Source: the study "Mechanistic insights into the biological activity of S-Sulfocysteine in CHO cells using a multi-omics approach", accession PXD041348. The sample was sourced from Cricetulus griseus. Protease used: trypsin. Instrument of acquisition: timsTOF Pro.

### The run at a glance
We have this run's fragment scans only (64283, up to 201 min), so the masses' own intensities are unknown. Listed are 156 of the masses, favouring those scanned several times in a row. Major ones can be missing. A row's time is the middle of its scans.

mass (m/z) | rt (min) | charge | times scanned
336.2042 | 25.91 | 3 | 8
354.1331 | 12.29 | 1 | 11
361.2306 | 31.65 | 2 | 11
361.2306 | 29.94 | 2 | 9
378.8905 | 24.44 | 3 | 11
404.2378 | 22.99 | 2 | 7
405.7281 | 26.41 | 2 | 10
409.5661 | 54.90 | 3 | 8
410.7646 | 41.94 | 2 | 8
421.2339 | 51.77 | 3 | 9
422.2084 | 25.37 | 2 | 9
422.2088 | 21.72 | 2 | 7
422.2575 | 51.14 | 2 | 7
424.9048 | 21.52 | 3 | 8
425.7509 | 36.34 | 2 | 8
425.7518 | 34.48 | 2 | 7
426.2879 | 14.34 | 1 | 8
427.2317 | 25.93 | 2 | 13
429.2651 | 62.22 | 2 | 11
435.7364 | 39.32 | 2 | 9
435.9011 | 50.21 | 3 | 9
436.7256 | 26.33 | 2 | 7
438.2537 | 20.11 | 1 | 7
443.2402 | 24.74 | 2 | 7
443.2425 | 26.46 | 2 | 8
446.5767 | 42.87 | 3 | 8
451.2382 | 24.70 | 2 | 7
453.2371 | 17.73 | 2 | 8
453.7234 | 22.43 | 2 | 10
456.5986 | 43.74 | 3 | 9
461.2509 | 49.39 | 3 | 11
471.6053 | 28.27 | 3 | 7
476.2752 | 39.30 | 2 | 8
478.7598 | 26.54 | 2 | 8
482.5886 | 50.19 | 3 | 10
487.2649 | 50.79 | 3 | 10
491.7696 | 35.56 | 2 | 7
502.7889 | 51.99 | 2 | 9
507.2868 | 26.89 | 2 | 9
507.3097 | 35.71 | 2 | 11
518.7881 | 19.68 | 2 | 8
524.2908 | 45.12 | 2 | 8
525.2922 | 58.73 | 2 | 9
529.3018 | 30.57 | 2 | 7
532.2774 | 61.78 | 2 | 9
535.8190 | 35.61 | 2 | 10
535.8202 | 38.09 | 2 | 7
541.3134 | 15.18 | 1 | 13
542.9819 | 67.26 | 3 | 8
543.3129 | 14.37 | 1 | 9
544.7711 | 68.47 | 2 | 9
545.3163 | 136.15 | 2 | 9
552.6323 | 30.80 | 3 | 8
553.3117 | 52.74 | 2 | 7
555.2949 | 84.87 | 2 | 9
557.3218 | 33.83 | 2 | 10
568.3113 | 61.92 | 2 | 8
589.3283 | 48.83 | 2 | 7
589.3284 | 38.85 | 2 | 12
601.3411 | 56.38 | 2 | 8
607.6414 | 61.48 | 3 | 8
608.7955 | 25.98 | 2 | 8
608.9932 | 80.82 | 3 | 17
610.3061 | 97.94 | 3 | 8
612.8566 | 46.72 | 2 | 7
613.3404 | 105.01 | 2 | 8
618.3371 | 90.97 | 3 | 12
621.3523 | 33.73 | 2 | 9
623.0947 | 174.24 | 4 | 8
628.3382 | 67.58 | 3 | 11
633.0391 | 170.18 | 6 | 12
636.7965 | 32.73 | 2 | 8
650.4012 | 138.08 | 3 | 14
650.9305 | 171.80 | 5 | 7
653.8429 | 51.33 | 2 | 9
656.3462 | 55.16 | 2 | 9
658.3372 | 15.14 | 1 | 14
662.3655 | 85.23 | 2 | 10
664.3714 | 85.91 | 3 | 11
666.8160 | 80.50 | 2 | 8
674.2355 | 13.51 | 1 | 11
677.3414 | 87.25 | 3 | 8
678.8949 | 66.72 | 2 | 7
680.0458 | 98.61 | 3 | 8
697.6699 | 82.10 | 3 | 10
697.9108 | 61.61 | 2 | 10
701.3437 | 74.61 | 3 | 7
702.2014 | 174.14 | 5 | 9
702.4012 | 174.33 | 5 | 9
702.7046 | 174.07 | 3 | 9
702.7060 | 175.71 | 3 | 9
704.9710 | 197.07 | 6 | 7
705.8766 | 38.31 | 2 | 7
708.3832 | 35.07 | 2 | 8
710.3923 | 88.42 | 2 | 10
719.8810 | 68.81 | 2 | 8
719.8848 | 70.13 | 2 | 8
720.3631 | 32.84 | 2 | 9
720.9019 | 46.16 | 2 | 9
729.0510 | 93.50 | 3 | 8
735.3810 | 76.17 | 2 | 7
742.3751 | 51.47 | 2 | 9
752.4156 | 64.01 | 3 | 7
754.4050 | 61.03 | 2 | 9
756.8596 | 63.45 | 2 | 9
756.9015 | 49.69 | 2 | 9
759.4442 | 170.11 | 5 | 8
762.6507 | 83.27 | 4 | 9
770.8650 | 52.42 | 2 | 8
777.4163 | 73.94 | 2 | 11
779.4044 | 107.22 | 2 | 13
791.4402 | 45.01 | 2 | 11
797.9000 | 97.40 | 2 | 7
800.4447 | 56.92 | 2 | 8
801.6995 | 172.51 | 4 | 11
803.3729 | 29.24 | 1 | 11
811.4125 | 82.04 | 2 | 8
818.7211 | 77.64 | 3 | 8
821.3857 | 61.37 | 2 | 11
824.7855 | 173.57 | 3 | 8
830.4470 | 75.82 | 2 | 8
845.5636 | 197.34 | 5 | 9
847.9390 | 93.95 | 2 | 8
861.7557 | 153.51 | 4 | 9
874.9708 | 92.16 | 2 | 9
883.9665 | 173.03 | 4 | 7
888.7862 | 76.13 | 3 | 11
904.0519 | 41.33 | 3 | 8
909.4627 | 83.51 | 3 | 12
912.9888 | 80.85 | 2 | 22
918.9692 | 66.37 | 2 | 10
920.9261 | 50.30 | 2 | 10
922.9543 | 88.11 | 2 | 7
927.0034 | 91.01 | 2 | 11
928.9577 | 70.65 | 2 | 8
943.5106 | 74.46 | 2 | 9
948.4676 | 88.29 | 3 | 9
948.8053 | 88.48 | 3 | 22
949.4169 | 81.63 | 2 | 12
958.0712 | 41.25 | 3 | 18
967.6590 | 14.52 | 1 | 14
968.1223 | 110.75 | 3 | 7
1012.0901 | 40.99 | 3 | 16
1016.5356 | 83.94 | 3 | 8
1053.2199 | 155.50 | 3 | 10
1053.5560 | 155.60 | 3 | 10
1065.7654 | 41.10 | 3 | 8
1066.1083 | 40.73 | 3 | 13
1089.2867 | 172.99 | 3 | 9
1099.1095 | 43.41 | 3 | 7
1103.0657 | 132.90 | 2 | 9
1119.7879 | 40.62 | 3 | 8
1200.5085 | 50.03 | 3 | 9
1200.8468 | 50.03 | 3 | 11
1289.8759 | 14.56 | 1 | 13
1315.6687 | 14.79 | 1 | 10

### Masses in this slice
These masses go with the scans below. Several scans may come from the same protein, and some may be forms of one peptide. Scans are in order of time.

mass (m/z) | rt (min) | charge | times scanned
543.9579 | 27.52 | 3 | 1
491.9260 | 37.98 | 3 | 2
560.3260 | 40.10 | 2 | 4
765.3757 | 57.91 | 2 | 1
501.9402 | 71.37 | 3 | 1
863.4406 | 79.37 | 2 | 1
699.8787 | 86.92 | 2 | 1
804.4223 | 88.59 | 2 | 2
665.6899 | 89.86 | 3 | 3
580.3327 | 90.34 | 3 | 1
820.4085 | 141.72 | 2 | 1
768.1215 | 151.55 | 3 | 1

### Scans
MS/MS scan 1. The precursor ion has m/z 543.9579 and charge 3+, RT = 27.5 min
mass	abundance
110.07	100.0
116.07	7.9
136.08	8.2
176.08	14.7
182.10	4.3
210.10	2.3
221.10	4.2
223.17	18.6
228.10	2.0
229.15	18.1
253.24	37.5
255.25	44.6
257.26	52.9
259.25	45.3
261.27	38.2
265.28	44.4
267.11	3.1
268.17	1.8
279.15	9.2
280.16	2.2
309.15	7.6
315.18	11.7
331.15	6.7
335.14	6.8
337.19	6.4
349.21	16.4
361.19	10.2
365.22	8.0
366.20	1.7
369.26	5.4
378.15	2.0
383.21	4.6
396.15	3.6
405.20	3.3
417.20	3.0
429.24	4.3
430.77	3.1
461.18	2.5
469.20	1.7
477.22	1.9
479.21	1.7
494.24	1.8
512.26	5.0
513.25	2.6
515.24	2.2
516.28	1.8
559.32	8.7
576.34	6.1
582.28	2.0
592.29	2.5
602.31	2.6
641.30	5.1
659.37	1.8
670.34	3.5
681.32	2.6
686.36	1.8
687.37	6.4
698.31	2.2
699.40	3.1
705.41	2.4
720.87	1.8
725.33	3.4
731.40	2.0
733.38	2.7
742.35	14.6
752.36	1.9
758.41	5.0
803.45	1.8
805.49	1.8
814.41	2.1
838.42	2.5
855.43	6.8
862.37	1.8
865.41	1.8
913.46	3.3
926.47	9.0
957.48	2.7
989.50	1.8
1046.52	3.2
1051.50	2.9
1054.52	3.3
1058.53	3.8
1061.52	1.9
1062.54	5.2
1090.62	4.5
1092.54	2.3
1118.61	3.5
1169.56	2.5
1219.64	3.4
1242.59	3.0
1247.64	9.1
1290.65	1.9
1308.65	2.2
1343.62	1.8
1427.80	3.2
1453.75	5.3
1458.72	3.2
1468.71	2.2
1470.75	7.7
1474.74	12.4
Fragment assignments:
- 383.21: y3 +HAR
- 512.26: y4 +E
- 641.30: y5 +E
- 742.35: y6 +T
- 855.43: y7 +L
- 926.47: y8 +A
- 1054.52: y9 +Q
- 1169.56: y10 +D
- 576.34: b2 +[TMTpro]-RD
- 1118.61: b7
- 559.32: b2-NH3
- 280.16: b2-NH3 2+
- 687.37: b3-NH3
- 758.41: b4-NH3
- 1090.62: a7
- 396.15: internal EEH
- 110.07: imm(H)
Interpretation: [TMTpro]-RDQALTEEHAR
Chance of being right: 99%
Lower-ranked matches: none close

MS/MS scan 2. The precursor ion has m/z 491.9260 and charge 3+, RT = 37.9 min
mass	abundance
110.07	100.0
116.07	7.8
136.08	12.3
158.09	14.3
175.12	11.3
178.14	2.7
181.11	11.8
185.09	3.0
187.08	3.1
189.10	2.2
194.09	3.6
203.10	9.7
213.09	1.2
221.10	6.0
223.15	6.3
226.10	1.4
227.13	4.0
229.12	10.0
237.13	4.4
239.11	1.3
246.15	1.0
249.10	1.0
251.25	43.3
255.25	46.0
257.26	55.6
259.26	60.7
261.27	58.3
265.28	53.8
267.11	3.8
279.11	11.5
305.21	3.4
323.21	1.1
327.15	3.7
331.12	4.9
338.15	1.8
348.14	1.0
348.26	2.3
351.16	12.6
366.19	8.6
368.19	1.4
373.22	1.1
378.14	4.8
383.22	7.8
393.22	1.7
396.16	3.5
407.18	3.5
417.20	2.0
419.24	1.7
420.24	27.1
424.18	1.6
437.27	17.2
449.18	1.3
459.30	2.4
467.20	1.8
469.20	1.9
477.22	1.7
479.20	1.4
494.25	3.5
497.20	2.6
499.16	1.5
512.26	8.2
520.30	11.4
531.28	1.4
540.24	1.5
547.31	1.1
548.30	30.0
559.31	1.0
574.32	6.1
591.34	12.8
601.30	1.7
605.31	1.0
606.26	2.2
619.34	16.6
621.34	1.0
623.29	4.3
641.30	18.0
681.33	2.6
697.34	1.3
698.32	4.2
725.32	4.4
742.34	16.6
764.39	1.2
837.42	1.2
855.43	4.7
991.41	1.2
Relative to scan 1, this peptide measures about 156.10 Da lighter. The peaks in common include scan 1's y3, y4, y5, y6 and y7. Moved by the same mass: scan 1's b2 to 420.24 (b1 here).
Fragment assignments:
- 175.12: y1 +R
- 246.15: y2 +A
- 383.22: y3 +H
- 512.26: y4 +E
- 641.30: y5 +E
- 742.34: y6 +T
- 855.43: y7 +L
- 420.24: b1 +[TMTpro]-D
- 548.30: b2 +Q
- 619.34: b3 +A
- 158.09: y1-NH3
- 366.19: y3-NH3
- 494.25: y4-H2O
- 623.29: y5-H2O
- 725.32: y6-NH3
- 837.42: y7-H2O
- 520.30: a2
- 591.34: a3
- 338.15: internal EHA
- 497.20: internal TEEH
- 110.07: imm(H)
- 305.21: cleaved tag
Interpretation: [TMTpro]-DQALTEEHAR
Chance of being right: 99%
Lower-ranked matches: none close

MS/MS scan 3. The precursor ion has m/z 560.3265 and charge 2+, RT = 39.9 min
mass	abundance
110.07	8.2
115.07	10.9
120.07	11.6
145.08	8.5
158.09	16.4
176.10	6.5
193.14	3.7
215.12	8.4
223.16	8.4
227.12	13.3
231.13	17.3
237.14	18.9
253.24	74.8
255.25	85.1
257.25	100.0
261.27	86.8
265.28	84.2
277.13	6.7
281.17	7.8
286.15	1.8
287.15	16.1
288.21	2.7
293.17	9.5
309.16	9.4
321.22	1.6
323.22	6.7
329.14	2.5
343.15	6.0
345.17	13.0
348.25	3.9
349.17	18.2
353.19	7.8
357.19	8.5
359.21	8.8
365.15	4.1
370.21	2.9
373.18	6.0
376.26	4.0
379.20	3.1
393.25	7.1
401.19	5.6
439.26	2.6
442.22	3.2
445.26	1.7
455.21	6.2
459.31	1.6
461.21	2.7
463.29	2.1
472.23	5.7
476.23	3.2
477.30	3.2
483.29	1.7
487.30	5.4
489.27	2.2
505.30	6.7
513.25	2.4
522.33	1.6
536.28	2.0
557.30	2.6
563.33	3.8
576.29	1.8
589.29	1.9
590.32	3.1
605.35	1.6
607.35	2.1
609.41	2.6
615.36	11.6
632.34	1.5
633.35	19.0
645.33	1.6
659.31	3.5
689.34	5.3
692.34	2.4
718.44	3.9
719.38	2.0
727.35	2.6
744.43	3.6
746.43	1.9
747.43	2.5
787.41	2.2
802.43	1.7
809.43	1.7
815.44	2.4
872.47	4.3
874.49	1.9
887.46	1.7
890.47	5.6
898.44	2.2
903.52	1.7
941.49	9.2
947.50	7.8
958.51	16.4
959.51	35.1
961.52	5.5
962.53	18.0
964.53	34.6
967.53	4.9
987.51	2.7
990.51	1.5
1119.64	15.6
Fragment assignments:
- 487.30: y4
- 615.36: y5 +Q
- 376.26: b1 +[TMTpro]-A
- 505.30: b2 +E
- 633.35: b3 +Q
- 746.43: b4 +I
- 874.49: b5 +Q
- 158.09: y1-NH3
- 357.19: y3-NH3
- 348.25: a1
- 477.30: a2
- 605.35: a3
- 718.44: a4
- 1119.64: prec
Interpretation: [TMTpro]-AEQIQAR
Chance of being right: 90%
Lower-ranked matches: none close

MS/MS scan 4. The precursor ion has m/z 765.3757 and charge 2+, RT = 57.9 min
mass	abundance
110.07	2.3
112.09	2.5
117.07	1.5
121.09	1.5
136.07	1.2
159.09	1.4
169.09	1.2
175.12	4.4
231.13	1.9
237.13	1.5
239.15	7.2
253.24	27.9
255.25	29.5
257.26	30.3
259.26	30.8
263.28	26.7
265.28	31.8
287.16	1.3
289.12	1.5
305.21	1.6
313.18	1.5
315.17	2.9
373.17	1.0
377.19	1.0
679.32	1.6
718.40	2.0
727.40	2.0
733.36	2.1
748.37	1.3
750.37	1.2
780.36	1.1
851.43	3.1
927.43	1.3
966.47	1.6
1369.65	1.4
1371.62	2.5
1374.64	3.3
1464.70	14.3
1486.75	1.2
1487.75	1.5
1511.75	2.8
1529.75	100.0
Fragment assignments:
- 175.12: y1 +R
- 851.43: y7
- 679.32: b4
- 780.36: b5 +T
- 927.43: b6 +F
- 733.36: y6-NH3
- 1529.75: prec
- 112.09: imm(R-NH3)
- 305.21: cleaved tag
Interpretation: [TMTpro]-SGDDTFSNVQR
Chance of being right: 90%
Lower-ranked matches: none close

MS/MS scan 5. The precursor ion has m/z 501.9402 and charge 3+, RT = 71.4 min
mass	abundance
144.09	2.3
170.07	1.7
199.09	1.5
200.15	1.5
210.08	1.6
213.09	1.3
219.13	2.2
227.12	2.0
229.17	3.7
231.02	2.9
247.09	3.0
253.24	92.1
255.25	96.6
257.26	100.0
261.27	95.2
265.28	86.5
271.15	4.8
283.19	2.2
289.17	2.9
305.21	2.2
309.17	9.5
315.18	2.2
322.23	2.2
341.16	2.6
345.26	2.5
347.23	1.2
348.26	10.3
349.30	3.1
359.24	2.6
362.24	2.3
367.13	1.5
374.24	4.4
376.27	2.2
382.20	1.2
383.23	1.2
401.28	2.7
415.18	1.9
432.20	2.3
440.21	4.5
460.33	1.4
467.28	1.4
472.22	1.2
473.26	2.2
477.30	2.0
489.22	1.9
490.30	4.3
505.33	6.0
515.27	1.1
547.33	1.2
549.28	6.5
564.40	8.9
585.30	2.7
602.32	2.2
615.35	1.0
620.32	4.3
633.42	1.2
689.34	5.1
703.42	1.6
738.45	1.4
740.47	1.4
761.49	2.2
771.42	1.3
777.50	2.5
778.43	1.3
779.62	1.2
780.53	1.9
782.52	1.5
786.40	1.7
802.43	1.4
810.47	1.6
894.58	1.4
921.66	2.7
Fragment assignments:
- 359.24: y3 +ALR
- 602.32: y5 +QD
- 802.43: y7 +TV
- 362.24: b1 +[TMTpro]-G
- 490.30: b2 +Q
- 585.30: y5-NH3
- 473.26: b2-NH3
- 786.40: b5-NH3
- 305.21: cleaved tag
Interpretation: [TMTpro]-GQPDTVQDALR
Chance of being right: 60%
Lower-ranked matches: none close

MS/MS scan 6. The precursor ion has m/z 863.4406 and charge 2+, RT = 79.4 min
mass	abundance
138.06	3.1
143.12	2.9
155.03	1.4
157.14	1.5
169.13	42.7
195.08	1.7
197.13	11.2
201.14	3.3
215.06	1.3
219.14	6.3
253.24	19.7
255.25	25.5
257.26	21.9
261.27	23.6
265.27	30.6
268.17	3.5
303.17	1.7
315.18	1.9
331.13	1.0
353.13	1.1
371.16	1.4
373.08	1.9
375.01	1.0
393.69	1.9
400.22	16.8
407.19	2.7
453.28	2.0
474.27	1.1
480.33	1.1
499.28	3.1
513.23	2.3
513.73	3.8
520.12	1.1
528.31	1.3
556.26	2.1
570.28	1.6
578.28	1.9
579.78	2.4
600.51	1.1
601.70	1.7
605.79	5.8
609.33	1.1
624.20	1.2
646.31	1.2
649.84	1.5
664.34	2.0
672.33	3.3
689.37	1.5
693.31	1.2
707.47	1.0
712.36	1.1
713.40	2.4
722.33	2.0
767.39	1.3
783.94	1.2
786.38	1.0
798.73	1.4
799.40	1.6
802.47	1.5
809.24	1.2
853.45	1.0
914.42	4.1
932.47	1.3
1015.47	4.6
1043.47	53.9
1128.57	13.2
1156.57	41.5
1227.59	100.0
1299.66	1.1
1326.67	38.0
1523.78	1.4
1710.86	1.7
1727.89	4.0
Fragment assignments:
- 303.17: y3 +VAN
- 400.22: y4 +P
- 499.28: y5 +V
- 672.33: b3 +[TMTpro]-DHD
- 786.38: b4 +N
- 914.42: b5 +Q
- 1043.47: b6 +E
- 1156.57: b7 +I
- 1227.59: b8 +A
- 1326.67: b9 +V
- 712.36: b10 2+ +P
- 513.23: b6-H2O 2+
- 513.73: b6-NH3 2+
- 605.79: b8-NH3 2+
- 1015.47: a6
- 1128.57: a7
- 169.13: internal VP-CO
- 197.13: internal VP
- 268.17: internal AVP
Interpretation: [TMTpro]-DHDNQEIAVPVAN
Chance of being right: 99%
Lower-ranked matches: none close

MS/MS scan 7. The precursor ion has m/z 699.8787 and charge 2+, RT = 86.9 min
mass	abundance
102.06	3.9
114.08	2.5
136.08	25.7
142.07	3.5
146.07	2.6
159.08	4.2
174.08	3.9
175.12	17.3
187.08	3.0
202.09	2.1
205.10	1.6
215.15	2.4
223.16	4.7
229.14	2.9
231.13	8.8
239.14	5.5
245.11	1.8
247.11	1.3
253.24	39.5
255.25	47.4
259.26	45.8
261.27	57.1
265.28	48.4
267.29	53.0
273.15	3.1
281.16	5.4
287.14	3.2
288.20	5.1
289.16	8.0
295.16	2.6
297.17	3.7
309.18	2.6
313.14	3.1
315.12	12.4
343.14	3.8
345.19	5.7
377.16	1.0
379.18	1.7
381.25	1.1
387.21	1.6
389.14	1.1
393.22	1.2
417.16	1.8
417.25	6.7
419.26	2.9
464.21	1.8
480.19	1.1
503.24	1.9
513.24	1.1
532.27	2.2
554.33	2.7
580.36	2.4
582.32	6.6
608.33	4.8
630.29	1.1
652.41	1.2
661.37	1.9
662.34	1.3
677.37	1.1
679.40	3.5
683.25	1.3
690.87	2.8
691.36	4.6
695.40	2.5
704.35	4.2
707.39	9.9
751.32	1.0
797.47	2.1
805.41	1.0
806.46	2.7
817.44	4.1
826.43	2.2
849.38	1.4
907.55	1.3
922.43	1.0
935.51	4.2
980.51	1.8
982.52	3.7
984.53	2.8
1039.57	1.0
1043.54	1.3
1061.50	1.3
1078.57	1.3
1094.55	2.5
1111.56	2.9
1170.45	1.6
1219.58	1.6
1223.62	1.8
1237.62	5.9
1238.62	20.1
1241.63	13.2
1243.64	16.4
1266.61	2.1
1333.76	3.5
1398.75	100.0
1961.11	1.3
Fragment assignments:
- 175.12: y1 +R
- 288.20: y2 +L
- 417.25: y3 +E
- 532.27: y4 +D
- 704.35: y6 +TA
- 817.44: y7 +I
- 980.51: y8 +Y
- 419.26: b1 +[TMTpro]-N
- 582.32: b2 +Y
- 695.40: b3 +I
- 982.52: b6 +TAD
- 1111.56: b7 +E
- 1094.55: b7-NH3
- 554.33: a2
- 690.87: prec-H2O 2+
- 691.36: prec-NH3 2+
- 1398.75: prec
- 102.06: imm(E)
- 136.08: imm(Y)
Interpretation: [TMTpro]-NYITADELR
Chance of being right: 90%
Lower-ranked matches: none close

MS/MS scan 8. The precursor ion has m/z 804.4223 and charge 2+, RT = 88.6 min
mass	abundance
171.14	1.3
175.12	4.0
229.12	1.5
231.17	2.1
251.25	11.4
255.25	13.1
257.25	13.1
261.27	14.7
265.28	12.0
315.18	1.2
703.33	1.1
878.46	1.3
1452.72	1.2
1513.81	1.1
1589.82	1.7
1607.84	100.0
Fragment assignments:
- 175.12: y1 +R
- 1607.84: prec
Interpretation: [TMTpro]-EEC[Carbamidomethyl]NVVEVVAR
Chance of being right: 60%
Lower-ranked matches: none close

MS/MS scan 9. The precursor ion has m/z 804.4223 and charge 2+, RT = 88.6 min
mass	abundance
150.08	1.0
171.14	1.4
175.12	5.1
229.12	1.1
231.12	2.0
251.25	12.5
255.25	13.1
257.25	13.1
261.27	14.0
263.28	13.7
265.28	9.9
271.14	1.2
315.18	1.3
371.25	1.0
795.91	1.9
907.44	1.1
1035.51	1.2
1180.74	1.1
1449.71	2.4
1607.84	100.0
Fragment assignments:
- 175.12: y1 +R
- 1035.51: b6
- 795.91: prec-NH3 2+
- 1607.84: prec
Interpretation: [TMTpro]-EEC[Carbamidomethyl]NVVEVVAR
Chance of being right: 60%
Lower-ranked matches: none close

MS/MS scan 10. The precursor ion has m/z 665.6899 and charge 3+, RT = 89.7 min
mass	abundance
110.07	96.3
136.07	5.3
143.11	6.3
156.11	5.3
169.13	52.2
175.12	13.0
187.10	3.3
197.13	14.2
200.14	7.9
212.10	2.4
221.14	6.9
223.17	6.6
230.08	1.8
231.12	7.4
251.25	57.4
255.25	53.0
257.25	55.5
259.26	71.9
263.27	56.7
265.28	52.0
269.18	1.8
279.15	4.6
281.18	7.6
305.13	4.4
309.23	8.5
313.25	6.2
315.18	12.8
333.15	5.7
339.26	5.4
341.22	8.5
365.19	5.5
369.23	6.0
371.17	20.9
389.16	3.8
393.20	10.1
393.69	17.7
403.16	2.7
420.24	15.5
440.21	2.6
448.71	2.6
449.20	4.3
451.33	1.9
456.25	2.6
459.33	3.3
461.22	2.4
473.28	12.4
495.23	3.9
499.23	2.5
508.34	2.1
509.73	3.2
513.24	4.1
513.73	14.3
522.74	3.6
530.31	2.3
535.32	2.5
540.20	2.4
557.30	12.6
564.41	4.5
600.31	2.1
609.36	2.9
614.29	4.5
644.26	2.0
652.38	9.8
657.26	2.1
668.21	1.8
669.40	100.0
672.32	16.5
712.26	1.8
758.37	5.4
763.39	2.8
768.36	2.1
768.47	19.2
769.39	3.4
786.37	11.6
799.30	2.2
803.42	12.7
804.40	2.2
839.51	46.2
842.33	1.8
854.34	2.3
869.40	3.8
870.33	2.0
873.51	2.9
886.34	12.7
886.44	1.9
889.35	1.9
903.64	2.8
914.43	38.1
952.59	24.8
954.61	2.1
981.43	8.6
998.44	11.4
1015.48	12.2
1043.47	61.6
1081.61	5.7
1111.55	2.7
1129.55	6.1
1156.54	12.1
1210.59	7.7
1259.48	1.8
Relative to scan 6, this peptide measures about 269.18 Da heavier. The peaks in common include that scan's b3, b4, b5, b6 and b7. Shifted by that mass: scan 6's y4 to 669.40 (y6 here), y5 to 768.47 (y7 here).
Fragment assignments:
- 175.12: y1 +R
- 473.28: y4 +ANL
- 669.40: y6 +PV
- 768.47: y7 +V
- 839.51: y8 +A
- 952.59: y9 +I
- 420.24: b1 +[TMTpro]-D
- 557.30: b2 +H
- 279.15: b2 2+
- 672.32: b3 +D
- 786.37: b4 +N
- 393.69: b4 2+
- 914.43: b5 +Q
- 1043.47: b6 +E
- 1156.54: b7 +I
- 614.29: b8 2+ +A
- 652.38: y6-NH3
- 768.36: b4-H2O
- 448.71: b5-H2O 2+
- 449.20: b5-NH3 2+
- 513.24: b6-H2O 2+
- 513.73: b6-NH3 2+
- 1210.59: b8-NH3
- 1015.48: a6
- 230.08: internal DN
- 110.07: imm(H)
Interpretation: [TMTpro]-DHDNQEIAVPVANLR
Chance of being right: 99%
Lower-ranked matches: none close

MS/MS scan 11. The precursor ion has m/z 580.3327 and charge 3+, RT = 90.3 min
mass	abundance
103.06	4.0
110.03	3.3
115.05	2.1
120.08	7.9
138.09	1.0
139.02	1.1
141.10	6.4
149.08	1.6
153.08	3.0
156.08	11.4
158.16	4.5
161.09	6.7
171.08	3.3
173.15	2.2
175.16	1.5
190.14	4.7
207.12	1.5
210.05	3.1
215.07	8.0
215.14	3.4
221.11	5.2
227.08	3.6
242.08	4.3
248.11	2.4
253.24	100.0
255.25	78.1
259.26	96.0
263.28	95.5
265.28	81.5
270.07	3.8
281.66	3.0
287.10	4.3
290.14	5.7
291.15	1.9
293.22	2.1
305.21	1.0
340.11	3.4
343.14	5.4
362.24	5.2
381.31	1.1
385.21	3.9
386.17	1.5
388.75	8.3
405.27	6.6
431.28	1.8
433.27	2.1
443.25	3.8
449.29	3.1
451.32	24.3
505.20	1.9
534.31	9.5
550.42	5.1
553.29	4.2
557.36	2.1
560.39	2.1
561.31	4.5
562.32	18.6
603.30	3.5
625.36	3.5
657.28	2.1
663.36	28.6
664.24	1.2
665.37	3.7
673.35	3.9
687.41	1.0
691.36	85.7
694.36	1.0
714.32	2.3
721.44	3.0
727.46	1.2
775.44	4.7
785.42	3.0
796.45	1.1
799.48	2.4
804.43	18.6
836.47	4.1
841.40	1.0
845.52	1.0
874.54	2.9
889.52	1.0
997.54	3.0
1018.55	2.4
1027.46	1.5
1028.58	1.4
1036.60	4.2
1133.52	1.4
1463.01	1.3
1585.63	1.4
Fragment assignments:
- 451.32: y1 +K[TMTpro]
- 721.44: y4 +GNV
- 836.47: y5 +D
- 362.24: b1 +[TMTpro]-G
- 433.27: b2 +A
- 562.32: b3 +E
- 691.36: b4 +E
- 804.43: b5 +I
- 1018.55: b7 +VD
- 673.35: b4-H2O
- 405.27: a2
- 534.31: a3
- 663.36: a4
- 385.21: internal IVDG
- 305.21: cleaved tag
Interpretation: [TMTpro]-GAEEIVDGNVK[TMTpro]
Chance of being right: 99%
Lower-ranked matches: none close

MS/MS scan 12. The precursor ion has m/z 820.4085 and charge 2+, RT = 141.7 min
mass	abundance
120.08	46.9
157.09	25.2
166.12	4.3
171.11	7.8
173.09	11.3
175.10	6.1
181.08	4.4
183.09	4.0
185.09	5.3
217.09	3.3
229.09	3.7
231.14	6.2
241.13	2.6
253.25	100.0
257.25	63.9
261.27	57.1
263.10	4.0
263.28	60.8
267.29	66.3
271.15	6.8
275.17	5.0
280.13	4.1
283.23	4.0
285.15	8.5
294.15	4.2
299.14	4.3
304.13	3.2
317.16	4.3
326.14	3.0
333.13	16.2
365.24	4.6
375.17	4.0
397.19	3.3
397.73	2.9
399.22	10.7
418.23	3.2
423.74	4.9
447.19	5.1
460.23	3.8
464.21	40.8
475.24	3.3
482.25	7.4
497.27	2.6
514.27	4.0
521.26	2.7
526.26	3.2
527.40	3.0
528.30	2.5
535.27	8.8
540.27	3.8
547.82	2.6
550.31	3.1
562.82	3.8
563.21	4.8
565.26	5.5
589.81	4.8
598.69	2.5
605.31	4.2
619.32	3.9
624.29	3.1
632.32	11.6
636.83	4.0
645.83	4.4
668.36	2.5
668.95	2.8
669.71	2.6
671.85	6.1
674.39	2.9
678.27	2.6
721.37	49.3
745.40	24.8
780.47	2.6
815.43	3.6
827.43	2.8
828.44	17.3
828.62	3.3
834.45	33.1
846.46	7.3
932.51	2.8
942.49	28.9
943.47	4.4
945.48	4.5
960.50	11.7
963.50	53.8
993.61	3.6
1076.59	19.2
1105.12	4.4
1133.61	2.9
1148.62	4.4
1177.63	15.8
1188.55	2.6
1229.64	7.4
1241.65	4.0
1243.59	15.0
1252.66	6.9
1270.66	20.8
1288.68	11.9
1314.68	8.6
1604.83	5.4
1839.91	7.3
Fragment assignments:
- 535.27: b2 +[TMTpro]-DD
- 632.32: b3 +P
- 745.40: b4 +L
- 846.46: b5 +T
- 960.50: b6 +N
- 1288.68: b9 +LNT
- 263.10: y2-H2O
- 828.44: b5-H2O
- 942.49: b6-H2O
- 943.47: b6-NH3
- 1270.66: b9-H2O
- 120.08: imm(F)
Interpretation: [TMTpro]-DDPLTNLNTAFD
Chance of being right: 98%
Lower-ranked matches: none close

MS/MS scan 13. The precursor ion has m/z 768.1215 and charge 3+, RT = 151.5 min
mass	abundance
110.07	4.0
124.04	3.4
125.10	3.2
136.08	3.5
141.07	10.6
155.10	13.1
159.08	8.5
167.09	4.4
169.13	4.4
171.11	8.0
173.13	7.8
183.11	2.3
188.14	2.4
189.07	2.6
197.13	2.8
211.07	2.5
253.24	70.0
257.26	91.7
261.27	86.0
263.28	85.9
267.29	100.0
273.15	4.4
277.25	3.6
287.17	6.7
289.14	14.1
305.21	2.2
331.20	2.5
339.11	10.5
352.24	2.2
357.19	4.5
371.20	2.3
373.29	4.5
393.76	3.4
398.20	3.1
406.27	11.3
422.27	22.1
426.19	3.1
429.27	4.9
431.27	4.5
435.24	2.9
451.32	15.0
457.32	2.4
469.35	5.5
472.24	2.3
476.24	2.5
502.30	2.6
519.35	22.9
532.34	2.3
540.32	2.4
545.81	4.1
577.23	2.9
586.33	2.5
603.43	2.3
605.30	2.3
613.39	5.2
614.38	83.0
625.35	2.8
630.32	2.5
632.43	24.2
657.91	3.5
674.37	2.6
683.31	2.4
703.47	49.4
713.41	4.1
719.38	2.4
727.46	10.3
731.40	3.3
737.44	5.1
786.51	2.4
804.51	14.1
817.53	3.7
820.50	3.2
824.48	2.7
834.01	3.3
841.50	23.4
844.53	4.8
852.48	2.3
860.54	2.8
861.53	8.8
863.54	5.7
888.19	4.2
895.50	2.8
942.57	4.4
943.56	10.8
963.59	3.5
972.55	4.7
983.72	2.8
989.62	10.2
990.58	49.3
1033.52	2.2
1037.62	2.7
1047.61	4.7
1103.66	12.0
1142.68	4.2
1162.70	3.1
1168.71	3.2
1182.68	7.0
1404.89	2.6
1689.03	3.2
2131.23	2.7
Fragment assignments:
- 451.32: y1 +K[TMTpro]
- 614.38: y2 +Y
- 727.46: y3 +I
- 841.50: y4 +N
- 942.57: y5 +T
- 1142.68: y7 +SL
- 519.35: b2 +[TMTpro]-TI
- 632.43: b3 +L
- 703.47: b4 +A
- 804.51: b5 +T
- 861.53: b6 +G
- 990.58: b7 +E
- 1103.66: b8 +L
- 824.48: y4-NH3
- 1037.62: y6-H2O
- 1182.68: y8-NH3
- 786.51: b5-H2O
- 972.55: b7-H2O
- 305.21: cleaved tag
Interpretation: [TMTpro]-TILATGELGSLTNIYK[TMTpro]
Chance of being right: 99%
Lower-ranked matches: none close

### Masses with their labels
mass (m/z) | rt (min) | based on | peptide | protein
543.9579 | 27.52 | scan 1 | [TMTpro]-RDQALTEEHAR | Actn1
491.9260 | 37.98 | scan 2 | [TMTpro]-DQALTEEHAR | Actn1
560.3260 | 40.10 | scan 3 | [TMTpro]-AEQIQAR | Deoxyribose-phosphate aldolase (A0A061HWY5)
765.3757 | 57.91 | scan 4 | [TMTpro]-SGDDTFSNVQR | Deoxyribose-phosphate aldolase (A0A061HWY5)
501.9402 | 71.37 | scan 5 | [TMTpro]-GQPDTVQDALR (uncertain) | Ptpn23, if the peptide is right
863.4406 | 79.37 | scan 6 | [TMTpro]-DHDNQEIAVPVAN | Npm3
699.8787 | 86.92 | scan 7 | [TMTpro]-NYITADELR | Actn1
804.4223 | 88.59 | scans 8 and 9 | [TMTpro]-EEC[Carbamidomethyl]NVVEVVAR (uncertain) | Npm3, if the peptide is right
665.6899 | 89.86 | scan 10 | [TMTpro]-DHDNQEIAVPVANLR | Npm3
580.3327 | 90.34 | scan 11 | [TMTpro]-GAEEIVDGNVK[TMTpro] | Actn1
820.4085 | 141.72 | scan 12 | [TMTpro]-DDPLTNLNTAFD | Actn1
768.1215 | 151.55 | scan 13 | [TMTpro]-TILATGELGSLTNIYK[TMTpro] | Deoxyribose-phosphate aldolase (A0A061HWY5)

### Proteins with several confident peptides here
- Scans 1, 2, 7, 11 and 12: 5 peptides of Actinin, alpha 1 (Actn1, A0A8C2M8H1). These scans cover residues 111-121, 199-210, 614-624 and 863-871 of its 914 residues.
- Scans 3, 4 and 13: 3 peptides of Deoxyribose-phosphate aldolase (H671_8g19415, A0A061HWY5). These scans cover residues 50-56, 81-91 and 210-225 of its 339 residues.
- Scans 6 and 10: 2 peptides of Nucleoplasmin-3 (Npm3, A0A8C2M291). These scans cover residues 88-102 of its 175 residues. Scans 8 and 9 may belong here too.